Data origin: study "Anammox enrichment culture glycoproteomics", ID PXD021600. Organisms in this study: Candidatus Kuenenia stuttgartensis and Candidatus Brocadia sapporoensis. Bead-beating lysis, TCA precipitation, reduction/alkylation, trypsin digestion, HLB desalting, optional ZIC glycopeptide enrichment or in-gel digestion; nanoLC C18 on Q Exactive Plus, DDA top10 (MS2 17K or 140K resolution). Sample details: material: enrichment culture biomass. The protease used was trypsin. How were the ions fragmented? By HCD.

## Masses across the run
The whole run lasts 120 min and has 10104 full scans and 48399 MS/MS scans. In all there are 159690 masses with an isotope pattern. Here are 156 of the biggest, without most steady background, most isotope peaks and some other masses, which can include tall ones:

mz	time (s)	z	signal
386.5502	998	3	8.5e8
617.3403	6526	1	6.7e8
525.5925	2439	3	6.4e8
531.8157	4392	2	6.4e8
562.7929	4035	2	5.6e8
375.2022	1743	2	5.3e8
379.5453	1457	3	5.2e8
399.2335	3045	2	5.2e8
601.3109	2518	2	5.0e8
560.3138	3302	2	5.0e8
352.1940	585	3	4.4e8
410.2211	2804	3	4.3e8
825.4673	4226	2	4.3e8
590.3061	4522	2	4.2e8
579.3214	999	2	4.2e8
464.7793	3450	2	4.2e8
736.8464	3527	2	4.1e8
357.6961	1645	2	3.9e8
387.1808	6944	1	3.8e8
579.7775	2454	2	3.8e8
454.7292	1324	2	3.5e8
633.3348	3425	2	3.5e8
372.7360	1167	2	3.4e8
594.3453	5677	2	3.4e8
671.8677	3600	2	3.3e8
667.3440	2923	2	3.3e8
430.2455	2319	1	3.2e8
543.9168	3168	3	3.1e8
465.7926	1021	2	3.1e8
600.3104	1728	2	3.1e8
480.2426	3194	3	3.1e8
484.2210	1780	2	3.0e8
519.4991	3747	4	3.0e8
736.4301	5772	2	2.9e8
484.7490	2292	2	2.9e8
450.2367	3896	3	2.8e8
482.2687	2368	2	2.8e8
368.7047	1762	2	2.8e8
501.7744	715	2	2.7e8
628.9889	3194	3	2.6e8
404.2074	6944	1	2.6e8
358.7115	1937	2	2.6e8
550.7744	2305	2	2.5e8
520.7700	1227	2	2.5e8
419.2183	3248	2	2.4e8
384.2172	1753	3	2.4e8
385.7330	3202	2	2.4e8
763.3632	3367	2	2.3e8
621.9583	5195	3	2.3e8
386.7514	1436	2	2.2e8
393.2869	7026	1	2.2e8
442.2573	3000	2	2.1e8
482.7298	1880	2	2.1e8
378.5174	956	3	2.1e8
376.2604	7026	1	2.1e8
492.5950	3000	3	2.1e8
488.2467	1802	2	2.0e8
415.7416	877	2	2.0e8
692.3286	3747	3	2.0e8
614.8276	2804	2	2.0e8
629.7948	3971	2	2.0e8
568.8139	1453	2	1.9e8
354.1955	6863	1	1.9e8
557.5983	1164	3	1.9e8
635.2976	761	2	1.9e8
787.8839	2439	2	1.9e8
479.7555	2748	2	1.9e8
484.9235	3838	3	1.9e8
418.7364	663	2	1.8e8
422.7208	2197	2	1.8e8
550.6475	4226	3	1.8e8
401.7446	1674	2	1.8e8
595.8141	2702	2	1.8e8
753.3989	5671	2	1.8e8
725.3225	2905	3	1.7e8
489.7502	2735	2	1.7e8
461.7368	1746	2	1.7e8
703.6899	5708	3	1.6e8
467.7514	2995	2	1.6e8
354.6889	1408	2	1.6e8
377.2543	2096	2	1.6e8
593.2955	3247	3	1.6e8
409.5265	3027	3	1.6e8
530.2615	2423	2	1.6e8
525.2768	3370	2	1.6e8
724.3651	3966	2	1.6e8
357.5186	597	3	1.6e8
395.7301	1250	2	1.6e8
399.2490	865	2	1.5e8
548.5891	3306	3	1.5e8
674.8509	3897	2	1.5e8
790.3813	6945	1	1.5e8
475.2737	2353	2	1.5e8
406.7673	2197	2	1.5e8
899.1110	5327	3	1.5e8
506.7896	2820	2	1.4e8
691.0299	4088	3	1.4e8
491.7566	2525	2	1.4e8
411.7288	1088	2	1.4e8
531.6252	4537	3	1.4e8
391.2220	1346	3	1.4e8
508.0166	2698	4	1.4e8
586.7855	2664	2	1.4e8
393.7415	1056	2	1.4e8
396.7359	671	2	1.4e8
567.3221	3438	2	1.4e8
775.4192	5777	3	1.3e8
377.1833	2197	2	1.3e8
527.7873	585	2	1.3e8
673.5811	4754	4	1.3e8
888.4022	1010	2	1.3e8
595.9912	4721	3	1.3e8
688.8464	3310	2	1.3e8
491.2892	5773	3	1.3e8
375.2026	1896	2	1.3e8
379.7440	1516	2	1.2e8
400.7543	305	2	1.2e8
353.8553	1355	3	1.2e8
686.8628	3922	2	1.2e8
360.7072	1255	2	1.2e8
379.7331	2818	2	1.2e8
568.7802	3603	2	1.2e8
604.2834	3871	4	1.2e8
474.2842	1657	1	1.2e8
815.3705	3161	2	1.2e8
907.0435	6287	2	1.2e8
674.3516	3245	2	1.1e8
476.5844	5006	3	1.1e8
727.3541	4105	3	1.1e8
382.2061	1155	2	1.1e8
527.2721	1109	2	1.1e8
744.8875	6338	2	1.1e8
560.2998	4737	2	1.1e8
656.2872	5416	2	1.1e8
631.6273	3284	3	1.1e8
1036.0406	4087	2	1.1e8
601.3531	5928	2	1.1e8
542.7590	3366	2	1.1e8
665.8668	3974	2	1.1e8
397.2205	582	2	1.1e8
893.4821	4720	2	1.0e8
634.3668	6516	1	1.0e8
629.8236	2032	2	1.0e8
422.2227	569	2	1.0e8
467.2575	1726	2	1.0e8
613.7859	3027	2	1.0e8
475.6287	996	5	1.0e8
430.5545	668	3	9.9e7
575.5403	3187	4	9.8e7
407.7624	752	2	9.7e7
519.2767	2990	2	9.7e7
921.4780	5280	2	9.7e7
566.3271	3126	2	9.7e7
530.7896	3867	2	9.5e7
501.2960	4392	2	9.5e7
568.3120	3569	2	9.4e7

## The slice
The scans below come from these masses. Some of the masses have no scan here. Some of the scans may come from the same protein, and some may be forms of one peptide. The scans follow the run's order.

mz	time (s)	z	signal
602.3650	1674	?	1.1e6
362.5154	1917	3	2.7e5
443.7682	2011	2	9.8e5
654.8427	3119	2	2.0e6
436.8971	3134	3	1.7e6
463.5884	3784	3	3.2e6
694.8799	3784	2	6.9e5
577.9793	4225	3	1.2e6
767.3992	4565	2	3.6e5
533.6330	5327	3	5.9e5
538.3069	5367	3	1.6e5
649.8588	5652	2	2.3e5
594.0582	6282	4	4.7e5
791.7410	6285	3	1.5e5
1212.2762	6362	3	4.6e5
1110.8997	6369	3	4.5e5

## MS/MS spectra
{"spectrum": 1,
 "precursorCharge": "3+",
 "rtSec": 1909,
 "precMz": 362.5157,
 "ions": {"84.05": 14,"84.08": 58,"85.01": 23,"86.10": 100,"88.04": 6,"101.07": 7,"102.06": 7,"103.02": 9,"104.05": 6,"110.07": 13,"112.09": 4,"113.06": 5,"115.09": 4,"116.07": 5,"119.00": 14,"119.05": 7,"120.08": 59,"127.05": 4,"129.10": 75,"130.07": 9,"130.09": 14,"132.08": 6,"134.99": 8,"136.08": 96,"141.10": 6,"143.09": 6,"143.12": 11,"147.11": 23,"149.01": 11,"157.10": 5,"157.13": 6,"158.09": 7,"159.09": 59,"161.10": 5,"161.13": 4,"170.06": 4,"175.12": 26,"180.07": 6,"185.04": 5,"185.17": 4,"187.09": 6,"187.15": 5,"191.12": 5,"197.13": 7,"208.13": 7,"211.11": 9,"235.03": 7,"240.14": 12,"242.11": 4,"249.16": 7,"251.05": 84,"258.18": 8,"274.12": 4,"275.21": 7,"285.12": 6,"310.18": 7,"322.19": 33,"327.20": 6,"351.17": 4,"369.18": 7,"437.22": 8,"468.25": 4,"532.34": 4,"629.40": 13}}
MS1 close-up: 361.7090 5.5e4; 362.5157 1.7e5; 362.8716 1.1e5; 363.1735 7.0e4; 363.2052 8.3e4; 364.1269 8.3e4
First choice: EKEVYDFR, 40%; else something else, 60%
Assigned peaks: 175.12: y1, 322.19: y2, 437.22: y3, 158.09: y1-NH3, 240.14: b2-H2O, 369.18: b3-H2O, 468.25: b4-H2O, 102.06: a1, 84.05: immonium E-H2O, 84.08: immonium K-NH3, 88.04: immonium D, 112.09: immonium R-NH3, 120.08: immonium F, 136.08: immonium Y

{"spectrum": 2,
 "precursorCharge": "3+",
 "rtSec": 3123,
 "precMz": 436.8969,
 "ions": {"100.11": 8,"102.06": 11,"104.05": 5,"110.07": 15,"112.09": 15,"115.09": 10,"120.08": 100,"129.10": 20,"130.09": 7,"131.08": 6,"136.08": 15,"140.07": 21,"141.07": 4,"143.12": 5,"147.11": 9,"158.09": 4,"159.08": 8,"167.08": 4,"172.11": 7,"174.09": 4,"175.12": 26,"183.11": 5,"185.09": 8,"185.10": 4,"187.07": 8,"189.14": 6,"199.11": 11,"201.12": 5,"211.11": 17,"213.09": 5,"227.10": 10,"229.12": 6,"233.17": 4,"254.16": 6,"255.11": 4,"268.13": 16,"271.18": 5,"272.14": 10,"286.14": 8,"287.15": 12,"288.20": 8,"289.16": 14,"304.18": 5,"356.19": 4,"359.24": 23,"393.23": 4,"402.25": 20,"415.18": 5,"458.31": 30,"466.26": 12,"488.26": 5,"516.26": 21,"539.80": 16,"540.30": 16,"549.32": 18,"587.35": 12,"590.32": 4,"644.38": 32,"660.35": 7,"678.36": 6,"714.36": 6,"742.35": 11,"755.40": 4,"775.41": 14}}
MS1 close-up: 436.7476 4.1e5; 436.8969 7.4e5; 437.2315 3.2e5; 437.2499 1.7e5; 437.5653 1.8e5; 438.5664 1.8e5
First choice: ETFRPEFLNR, 99%
Assigned peaks: 175.12: y1, 289.16: y2, 402.25: y3, 549.32: y4, 678.36: y5, 775.41: y6, 466.26: y7(2+), 539.80: y8(2+), 590.32: y9(2+), 158.09: y1-NH3, 272.14: y2-NH3, 660.35: y5-H2O, 213.09: b2-H2O, 516.26: b4-H2O, 742.35: b6-H2O, 102.06: a1, 112.09: immonium R-NH3, 120.08: immonium F, 540.30: y8(2+) 13C

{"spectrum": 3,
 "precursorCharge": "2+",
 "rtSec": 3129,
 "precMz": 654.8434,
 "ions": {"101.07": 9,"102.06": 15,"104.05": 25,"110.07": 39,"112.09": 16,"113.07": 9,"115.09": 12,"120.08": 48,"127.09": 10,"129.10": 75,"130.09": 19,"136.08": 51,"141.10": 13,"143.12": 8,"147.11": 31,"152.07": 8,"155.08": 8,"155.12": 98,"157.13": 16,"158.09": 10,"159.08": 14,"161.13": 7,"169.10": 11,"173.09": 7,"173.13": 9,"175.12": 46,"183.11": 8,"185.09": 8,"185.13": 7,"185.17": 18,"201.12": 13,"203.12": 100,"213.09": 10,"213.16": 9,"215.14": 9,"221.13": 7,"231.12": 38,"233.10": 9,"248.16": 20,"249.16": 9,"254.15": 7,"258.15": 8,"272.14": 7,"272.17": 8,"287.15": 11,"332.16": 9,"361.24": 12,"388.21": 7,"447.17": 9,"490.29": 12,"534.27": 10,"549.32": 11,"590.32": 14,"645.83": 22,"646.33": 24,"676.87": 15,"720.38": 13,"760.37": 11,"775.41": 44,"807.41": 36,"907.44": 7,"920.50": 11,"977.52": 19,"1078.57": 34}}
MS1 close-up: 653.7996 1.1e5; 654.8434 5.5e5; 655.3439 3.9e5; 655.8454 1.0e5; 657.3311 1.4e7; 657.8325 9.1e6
Same neutral mass as scan 2, at another charge and at about the same time. Recurring here: that scan's y1, y4, y6 and y9(2+).
First choice: ETFRPEFLNR, 99%
Assigned peaks: 175.12: y1, 549.32: y4, 775.41: y6, 388.21: y6(2+), 590.32: y9(2+), 534.27: b4, 760.37: b6, 907.44: b7, 158.09: y1-NH3, 272.14: y2-NH3, 213.09: b2-H2O, 102.06: a1, 645.83: precursor-H2O(2+), 646.33: precursor-NH3(2+), 112.09: immonium R-NH3, 120.08: immonium F

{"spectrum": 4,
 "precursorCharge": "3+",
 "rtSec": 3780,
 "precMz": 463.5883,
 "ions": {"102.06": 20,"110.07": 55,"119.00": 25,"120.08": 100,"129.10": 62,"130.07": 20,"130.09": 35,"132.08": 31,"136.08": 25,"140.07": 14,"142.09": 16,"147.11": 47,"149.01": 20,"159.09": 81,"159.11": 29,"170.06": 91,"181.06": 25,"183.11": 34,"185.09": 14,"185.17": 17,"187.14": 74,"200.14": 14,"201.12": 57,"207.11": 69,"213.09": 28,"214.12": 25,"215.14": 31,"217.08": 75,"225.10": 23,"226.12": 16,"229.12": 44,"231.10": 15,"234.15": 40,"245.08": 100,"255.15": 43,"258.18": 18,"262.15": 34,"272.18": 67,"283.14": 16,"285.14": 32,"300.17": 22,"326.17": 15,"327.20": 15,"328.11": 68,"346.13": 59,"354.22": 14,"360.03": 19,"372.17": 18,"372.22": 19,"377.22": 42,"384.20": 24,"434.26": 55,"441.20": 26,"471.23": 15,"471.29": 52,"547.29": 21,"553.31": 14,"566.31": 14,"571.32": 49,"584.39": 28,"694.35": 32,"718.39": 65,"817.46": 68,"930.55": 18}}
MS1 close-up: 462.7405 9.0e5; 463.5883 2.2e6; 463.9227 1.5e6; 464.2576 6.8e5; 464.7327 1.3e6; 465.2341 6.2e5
First choice: IDETIVFHSLSK, 99%
Assigned peaks: 147.11: y1, 234.15: y2, 434.26: y4, 571.32: y5, 718.39: y6, 817.46: y7, 930.55: y8, 229.12: b2, 129.10: y1-H2O, 130.09: y1-NH3, 553.31: y5-H2O, 441.20: b4-H2O, 201.12: a2, 328.11: internal DET-H2O, 346.13: internal DET, 372.17: internal FHS, 384.20: internal VFH, 471.23: internal VFHS, 102.06: immonium E, 110.07: immonium H, 120.08: immonium F

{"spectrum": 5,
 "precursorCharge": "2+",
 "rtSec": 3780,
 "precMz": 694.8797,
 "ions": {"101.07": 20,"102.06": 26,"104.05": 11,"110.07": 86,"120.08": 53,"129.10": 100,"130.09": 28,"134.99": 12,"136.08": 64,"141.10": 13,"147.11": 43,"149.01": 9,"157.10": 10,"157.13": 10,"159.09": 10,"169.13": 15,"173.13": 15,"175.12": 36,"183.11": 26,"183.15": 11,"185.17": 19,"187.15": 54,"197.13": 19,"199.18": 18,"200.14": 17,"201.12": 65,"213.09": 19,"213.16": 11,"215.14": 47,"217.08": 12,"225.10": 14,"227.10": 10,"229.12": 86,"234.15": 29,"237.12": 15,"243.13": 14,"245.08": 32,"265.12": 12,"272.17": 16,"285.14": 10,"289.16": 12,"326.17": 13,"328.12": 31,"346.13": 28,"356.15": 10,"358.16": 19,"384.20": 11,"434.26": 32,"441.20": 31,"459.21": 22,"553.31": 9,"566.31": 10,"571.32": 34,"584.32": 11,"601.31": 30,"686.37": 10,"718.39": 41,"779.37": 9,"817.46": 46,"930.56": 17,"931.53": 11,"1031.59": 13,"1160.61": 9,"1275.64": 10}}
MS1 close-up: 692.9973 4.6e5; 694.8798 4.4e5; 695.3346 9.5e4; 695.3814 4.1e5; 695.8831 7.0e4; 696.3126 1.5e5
Same neutral mass as scan 4, at another charge and at about the same time. The peaks in common include scan 4's b2, y1, y2, y4, y5, y6 and y7.
First choice: IDETIVFHSLSK, 99%
Assigned peaks: 147.11: y1, 234.15: y2, 434.26: y4, 571.32: y5, 718.39: y6, 817.46: y7, 1031.59: y9, 229.12: b2, 358.16: b3, 459.21: b4, 129.10: y1-H2O, 130.09: y1-NH3, 553.31: y5-H2O, 441.20: b4-H2O, 201.12: a2, 686.37: precursor-NH3(2+), 185.17: internal IV-CO, 187.15: internal TI-CO, 197.13: internal TI-H2O, 213.16: internal IV, 215.14: internal TI, 217.08: internal DE-CO, 225.10: internal HS, 245.08: internal DE, 285.14: internal FH, 328.12: internal DET-H2O, 346.13: internal DET, 384.20: internal VFH, 102.06: immonium E, 110.07: immonium H, 120.08: immonium F

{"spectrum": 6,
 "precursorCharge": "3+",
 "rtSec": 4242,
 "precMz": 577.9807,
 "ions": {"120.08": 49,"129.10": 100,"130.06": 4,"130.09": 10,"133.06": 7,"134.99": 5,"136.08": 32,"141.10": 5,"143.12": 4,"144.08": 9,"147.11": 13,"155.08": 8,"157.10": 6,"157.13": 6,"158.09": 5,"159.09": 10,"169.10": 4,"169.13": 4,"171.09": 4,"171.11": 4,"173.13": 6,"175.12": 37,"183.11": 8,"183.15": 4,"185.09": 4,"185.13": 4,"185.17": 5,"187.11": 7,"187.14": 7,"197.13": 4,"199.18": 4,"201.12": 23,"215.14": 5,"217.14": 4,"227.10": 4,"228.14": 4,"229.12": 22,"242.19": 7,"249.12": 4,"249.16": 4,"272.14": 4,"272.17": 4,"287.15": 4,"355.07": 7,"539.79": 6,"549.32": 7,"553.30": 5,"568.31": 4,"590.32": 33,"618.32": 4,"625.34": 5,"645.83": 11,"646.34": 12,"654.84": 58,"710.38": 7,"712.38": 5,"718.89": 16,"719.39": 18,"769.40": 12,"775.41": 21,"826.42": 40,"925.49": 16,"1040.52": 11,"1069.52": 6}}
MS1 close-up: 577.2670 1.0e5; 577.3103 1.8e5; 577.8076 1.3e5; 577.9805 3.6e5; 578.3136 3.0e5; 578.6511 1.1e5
Against scan 3, this peptide measures about 423.25 Da heavier. The peaks in common include that scan's y1, y4, y6 and y9(2+).
First choice: [-17.0265]-QALKETFRPEFLNR, 99%
Assigned peaks: 175.12: y1, 549.32: y4, 775.41: y6, 539.79: y8(2+), 590.32: y9(2+), 654.84: y10(2+), 718.89: y11(2+), 553.30: b5, 158.09: y1-NH3, 272.14: y2-NH3, 645.83: y10-H2O(2+), 710.38: y11-NH3(2+), 155.08: a2, 120.08: immonium F, 646.34: y10-H2O(2+) 13C, 719.39: y11(2+) 13C

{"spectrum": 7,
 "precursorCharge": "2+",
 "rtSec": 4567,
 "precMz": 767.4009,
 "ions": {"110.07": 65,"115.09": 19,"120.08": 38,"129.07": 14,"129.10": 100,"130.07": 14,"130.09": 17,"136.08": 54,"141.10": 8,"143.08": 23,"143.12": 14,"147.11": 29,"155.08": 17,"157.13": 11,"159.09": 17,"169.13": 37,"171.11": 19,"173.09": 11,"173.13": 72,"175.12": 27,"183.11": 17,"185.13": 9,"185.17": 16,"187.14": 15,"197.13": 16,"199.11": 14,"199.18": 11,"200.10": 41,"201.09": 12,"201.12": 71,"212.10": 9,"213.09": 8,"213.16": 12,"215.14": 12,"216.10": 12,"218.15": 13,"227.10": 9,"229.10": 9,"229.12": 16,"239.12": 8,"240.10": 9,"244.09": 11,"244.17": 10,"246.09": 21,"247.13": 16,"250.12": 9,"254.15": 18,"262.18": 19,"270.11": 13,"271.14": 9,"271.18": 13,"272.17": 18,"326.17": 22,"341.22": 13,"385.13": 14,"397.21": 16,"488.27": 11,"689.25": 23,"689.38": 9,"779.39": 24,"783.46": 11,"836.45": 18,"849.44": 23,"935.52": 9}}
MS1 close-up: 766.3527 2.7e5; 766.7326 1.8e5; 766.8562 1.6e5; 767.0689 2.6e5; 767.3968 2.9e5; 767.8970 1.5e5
First choice: TPGDDLVFTQELAK, 90%
Assigned peaks: 147.11: y1, 218.15: y2, 689.38: y6, 836.45: y7, 935.52: y8, 199.11: b2, 129.10: y1-H2O, 130.09: y1-NH3, 201.12: y2-NH3, 171.11: a2, 120.08: immonium F

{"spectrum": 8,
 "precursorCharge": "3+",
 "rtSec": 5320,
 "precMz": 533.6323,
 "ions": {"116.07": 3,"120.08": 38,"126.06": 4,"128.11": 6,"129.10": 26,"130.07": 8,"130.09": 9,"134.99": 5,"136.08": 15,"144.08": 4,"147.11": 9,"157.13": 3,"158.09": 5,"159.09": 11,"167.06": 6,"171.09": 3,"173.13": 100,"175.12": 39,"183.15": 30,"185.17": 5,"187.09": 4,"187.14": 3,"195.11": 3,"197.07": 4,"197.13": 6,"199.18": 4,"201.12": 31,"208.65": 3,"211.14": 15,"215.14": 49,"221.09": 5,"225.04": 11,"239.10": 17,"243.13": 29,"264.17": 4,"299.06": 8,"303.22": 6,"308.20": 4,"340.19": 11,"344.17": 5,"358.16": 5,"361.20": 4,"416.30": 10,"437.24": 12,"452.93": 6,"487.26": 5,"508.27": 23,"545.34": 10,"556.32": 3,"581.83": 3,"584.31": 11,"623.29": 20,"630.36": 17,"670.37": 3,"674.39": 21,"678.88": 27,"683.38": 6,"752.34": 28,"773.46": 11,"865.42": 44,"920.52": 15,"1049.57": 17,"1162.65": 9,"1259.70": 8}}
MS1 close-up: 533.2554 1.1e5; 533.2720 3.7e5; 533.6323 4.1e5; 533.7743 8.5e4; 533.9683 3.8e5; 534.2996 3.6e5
First choice: IEPPLEFVEELKR, 99%
Assigned peaks: 175.12: y1, 303.22: y2, 416.30: y3, 208.65: y3(2+), 545.34: y4, 674.39: y5, 773.46: y6, 920.52: y7, 1049.57: y8, 1162.65: y9, 581.83: y9(2+), 1259.70: y10, 630.36: y10(2+), 678.88: y11(2+), 452.93: y11(3+), 243.13: b2, 340.19: b3, 437.24: b4, 158.09: y1-NH3, 264.17: y4-H2O(2+), 670.37: y11-NH3(2+), 215.14: a2, 308.20: internal PPL, 358.16: internal VEE, 487.26: internal PLEF, 584.31: internal PPLEF, 683.38: internal PPLEFV, 120.08: immonium F
Likely interfering peptide: SIIEDFWR (2+, m/z 533.28): 201.12: b2, 361.20: y2, 508.27: y3, 623.29: y4, 752.34: y5, 865.42: y6

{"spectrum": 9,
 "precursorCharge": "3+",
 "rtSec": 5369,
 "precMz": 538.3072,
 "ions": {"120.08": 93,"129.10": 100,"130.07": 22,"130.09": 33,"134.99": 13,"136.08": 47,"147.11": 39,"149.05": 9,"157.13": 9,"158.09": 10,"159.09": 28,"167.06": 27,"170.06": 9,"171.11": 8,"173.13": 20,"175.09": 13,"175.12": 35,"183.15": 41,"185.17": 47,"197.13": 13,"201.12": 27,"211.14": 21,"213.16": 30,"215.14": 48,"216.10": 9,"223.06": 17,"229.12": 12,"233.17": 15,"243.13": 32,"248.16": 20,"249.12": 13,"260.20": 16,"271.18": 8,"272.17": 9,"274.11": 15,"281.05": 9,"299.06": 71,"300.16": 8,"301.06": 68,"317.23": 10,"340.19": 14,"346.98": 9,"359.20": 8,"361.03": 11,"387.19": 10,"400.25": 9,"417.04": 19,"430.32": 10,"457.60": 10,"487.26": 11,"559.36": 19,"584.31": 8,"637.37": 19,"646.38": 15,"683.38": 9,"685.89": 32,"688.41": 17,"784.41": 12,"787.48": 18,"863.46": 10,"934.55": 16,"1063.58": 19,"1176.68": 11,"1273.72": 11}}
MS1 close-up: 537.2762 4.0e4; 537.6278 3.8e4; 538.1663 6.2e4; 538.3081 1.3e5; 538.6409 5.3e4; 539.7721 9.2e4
Against scan 8, this peptide measures about 14.02 Da heavier. Recurring here: scan 8's b2, b3 and y1. Shifted by that mass: that scan's y3 to 430.32, y4 to 559.36, y5 to 688.41, y6 to 787.48, y7 to 934.55.
First choice: IEPPLEFVEELK[+14.0157]R, 90%
Assigned peaks: 175.12: y1, 317.23: y2, 430.32: y3, 559.36: y4, 688.41: y5, 787.48: y6, 934.55: y7, 1063.58: y8, 1176.68: y9, 1273.72: y10, 637.37: y10(2+), 685.89: y11(2+), 457.60: y11(3+), 243.13: b2, 340.19: b3, 158.09: y1-NH3, 271.18: y4-H2O(2+), 215.14: a2, 584.31: internal PPLEF, 683.38: internal PPLEFV, 120.08: immonium F

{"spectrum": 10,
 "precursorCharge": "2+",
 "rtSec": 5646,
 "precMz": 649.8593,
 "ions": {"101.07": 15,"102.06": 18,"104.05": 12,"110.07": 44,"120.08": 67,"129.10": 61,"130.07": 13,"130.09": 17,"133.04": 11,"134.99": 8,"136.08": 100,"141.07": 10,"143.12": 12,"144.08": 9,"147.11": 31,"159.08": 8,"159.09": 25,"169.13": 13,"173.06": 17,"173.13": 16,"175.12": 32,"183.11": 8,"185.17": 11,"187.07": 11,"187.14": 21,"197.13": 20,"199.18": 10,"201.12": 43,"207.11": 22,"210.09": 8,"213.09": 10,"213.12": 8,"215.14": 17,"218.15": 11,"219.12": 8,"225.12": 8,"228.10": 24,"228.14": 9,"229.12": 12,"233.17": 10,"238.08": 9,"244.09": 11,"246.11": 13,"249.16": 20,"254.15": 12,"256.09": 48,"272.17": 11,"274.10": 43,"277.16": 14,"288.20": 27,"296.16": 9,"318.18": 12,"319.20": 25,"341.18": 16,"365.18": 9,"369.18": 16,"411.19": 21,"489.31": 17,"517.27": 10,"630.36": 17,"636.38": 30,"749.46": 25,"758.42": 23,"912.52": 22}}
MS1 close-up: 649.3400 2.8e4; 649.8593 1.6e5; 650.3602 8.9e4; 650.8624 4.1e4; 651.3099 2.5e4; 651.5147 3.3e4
First choice: QIADIQLNDLR, 85%; else something else, 15%
Assigned peaks: 175.12: y1, 288.20: y2, 517.27: y4, 630.36: y5, 758.42: y6, 225.12: b2-NH3, 296.16: b3-NH3, 411.19: b4-NH3, 101.07: a1

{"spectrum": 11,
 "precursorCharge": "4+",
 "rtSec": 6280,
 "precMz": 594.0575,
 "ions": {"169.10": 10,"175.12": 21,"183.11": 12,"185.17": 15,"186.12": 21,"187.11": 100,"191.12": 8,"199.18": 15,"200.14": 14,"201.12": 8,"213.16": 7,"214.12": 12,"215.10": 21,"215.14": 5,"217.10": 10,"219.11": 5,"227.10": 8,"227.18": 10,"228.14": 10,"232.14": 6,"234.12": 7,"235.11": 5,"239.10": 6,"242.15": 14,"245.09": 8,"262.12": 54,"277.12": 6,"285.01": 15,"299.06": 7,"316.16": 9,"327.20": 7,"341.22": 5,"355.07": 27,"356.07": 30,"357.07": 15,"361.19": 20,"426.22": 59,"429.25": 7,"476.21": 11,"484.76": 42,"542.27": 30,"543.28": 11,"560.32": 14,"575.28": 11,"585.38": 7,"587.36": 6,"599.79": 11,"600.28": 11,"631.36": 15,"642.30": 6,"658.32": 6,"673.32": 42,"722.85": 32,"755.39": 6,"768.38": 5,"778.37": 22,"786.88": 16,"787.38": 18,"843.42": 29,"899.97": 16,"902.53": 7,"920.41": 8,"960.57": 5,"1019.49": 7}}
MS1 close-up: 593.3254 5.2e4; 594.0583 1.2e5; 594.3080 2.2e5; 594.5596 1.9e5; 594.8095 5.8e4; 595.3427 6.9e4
First choice: DVFNVLLQVFDDGRLTDGHGR, 99%
Assigned peaks: 175.12: y1, 232.14: y2, 426.22: y4, 642.30: y6, 755.39: y7, 484.76: y9(2+), 542.27: y10(2+), 599.79: y11(2+), 673.32: y12(2+), 722.85: y13(2+), 786.88: y14(2+), 843.42: y15(2+), 899.97: y16(2+), 215.10: b2, 476.21: b4, 575.28: b5, 778.37: y14-NH3(2+), 187.11: a2, 185.17: internal VL-CO, 186.12: internal NV-CO, 199.18: internal LL-CO, 200.14: internal QV-CO, 213.16: internal VL, 214.12: internal NV, 215.14: internal LT, 227.18: internal LL, 228.14: internal QV, 234.12: internal FN-CO, 242.15: internal LQ, 262.12: internal FN, 327.20: internal NVL, 341.22: internal LQV, 361.19: internal VFN, 787.38: y14(2+) 13C

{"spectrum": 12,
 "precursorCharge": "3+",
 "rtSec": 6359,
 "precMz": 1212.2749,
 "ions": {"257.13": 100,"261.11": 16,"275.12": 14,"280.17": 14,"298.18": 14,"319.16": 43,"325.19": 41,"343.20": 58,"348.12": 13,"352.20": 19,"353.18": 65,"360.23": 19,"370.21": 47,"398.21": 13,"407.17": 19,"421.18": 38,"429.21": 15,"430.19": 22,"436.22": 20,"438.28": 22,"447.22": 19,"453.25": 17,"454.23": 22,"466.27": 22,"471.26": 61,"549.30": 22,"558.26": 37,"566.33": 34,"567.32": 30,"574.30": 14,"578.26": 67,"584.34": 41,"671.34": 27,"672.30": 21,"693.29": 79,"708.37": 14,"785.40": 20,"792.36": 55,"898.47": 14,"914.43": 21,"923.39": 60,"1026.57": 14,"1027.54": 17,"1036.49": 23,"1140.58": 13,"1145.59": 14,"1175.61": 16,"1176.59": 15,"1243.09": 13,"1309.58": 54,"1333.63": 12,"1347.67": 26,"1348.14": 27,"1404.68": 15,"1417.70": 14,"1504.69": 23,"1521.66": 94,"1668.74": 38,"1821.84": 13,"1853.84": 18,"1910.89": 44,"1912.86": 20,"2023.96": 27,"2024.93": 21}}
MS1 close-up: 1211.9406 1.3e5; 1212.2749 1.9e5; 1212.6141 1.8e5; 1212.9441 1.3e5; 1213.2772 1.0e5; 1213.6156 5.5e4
First choice: TIQQLIENPLSMEILGGKFPDGSEIMVDMQDGK isolated at M+1, 98%
Assigned peaks: 319.16: y3, 447.22: y4, 578.26: y5, 693.29: y6, 792.36: y7, 923.39: y8, 1036.49: y9, 1309.58: y12, 1521.66: y14, 1668.74: y15, 1853.84: y17, 1910.89: y18, 2023.96: y19, 1347.67: y25(2+), 1404.68: y26(2+), 343.20: b3, 471.26: b4, 584.34: b5, 429.21: y4-H2O, 430.19: y4-NH3, 325.19: b3-H2O, 453.25: b4-H2O, 454.23: b4-NH3, 566.33: b5-H2O, 567.32: b5-NH3, 257.13: internal QQ, 280.17: internal PLS-H2O, 298.18: internal PLS, 348.12: internal SME, 370.21: internal IQQ, 558.26: internal PLSME

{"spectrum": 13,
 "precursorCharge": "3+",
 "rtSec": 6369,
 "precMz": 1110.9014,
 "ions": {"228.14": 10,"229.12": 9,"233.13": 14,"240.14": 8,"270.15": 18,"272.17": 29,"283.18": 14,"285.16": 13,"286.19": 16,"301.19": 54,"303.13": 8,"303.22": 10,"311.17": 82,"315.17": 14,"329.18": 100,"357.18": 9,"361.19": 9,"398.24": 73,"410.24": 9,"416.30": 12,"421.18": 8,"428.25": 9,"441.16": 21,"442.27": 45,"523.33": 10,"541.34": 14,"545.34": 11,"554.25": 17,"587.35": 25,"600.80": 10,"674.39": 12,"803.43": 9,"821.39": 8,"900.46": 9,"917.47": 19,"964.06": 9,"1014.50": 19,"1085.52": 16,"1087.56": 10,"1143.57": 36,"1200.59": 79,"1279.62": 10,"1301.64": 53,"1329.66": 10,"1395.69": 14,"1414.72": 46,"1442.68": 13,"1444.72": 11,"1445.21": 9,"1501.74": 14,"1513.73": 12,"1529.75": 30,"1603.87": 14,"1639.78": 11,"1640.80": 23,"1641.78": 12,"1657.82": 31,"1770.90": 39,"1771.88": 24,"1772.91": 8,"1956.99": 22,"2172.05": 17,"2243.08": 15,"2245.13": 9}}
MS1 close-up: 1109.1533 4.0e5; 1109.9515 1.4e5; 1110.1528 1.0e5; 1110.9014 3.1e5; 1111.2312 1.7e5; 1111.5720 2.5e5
First choice: NTIIVMTSNIASQWIQDLTGPENEEELKR isolated at M+1, 70%; else NTIIVMTSN[+0.9840]IASQWIQDLTGPENEEELKR, 25%
Assigned peaks, assuming the first: 303.22: y2, 416.30: y3, 545.34: y4, 674.39: y5, 803.43: y6, 917.47: y7, 1143.57: y9, 1200.59: y10, 600.80: y10(2+), 1301.64: y11, 1414.72: y12, 1529.75: y13, 1657.82: y14, 1770.90: y15, 1956.99: y16, 2172.05: y18, 2243.08: y19, 1329.66: y23(2+), 1444.72: y25(2+), 329.18: b3, 442.27: b4, 541.34: b5, 286.19: y2-NH3, 900.46: y7-NH3, 1639.78: y14-H2O, 1640.80: y14-NH3, 311.17: b3-H2O, 523.33: b5-H2O, 301.19: a3, 228.14: internal NI, 229.12: internal DL, 303.13: internal TSN, 315.17: internal SNI, 357.18: internal IQD

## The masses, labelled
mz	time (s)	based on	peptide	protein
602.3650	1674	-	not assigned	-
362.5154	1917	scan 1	EKEVYDFR (only a guess)	aspAT, if the peptide is right
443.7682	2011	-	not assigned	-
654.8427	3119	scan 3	ETFRPEFLNR	clpB
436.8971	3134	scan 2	ETFRPEFLNR	clpB
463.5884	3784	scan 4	IDETIVFHSLSK	clpB
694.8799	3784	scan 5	IDETIVFHSLSK	clpB
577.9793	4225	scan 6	[-17.0265]-QALKETFRPEFLNR	clpB
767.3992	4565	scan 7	TPGDDLVFTQELAK	aspAT
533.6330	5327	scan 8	IEPPLEFVEELKR	aspAT
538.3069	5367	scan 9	IEPPLEFVEELK[+14.0157]R	aspAT
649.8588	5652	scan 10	QIADIQLNDLR	clpB
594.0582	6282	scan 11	DVFNVLLQVFDDGRLTDGHGR	clpB
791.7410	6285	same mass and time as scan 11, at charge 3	DVFNVLLQVFDDGRLTDGHGR	clpB
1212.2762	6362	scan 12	TIQQLIENPLSMEILGGKFPDGSEIMVDMQDGK isolated at M+1	clpB
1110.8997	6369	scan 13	NTIIVMTSNIASQWIQDLTGPENEEELKR isolated at M+1 (uncertain)	clpB

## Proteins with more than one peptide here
- Scans 2, 3, 4, 5, 6, 10, 11, 12 and 13: 7 peptides of Chaperone protein ClpB (clpB, Q1PWY3, Kuenenia stuttgartiensis). These scans cover residues 691-711, 717-745, 749-774, 779-789 and 826-858 of its 864 residues.
- Scans 7, 8 and 9: 2 peptides of Aminotransferase (aspAT, Q1PV12, Kuenenia stuttgartiensis). These scans cover residues 44-56 and 334-347 of its 391 residues. Scan 1 may belong here too.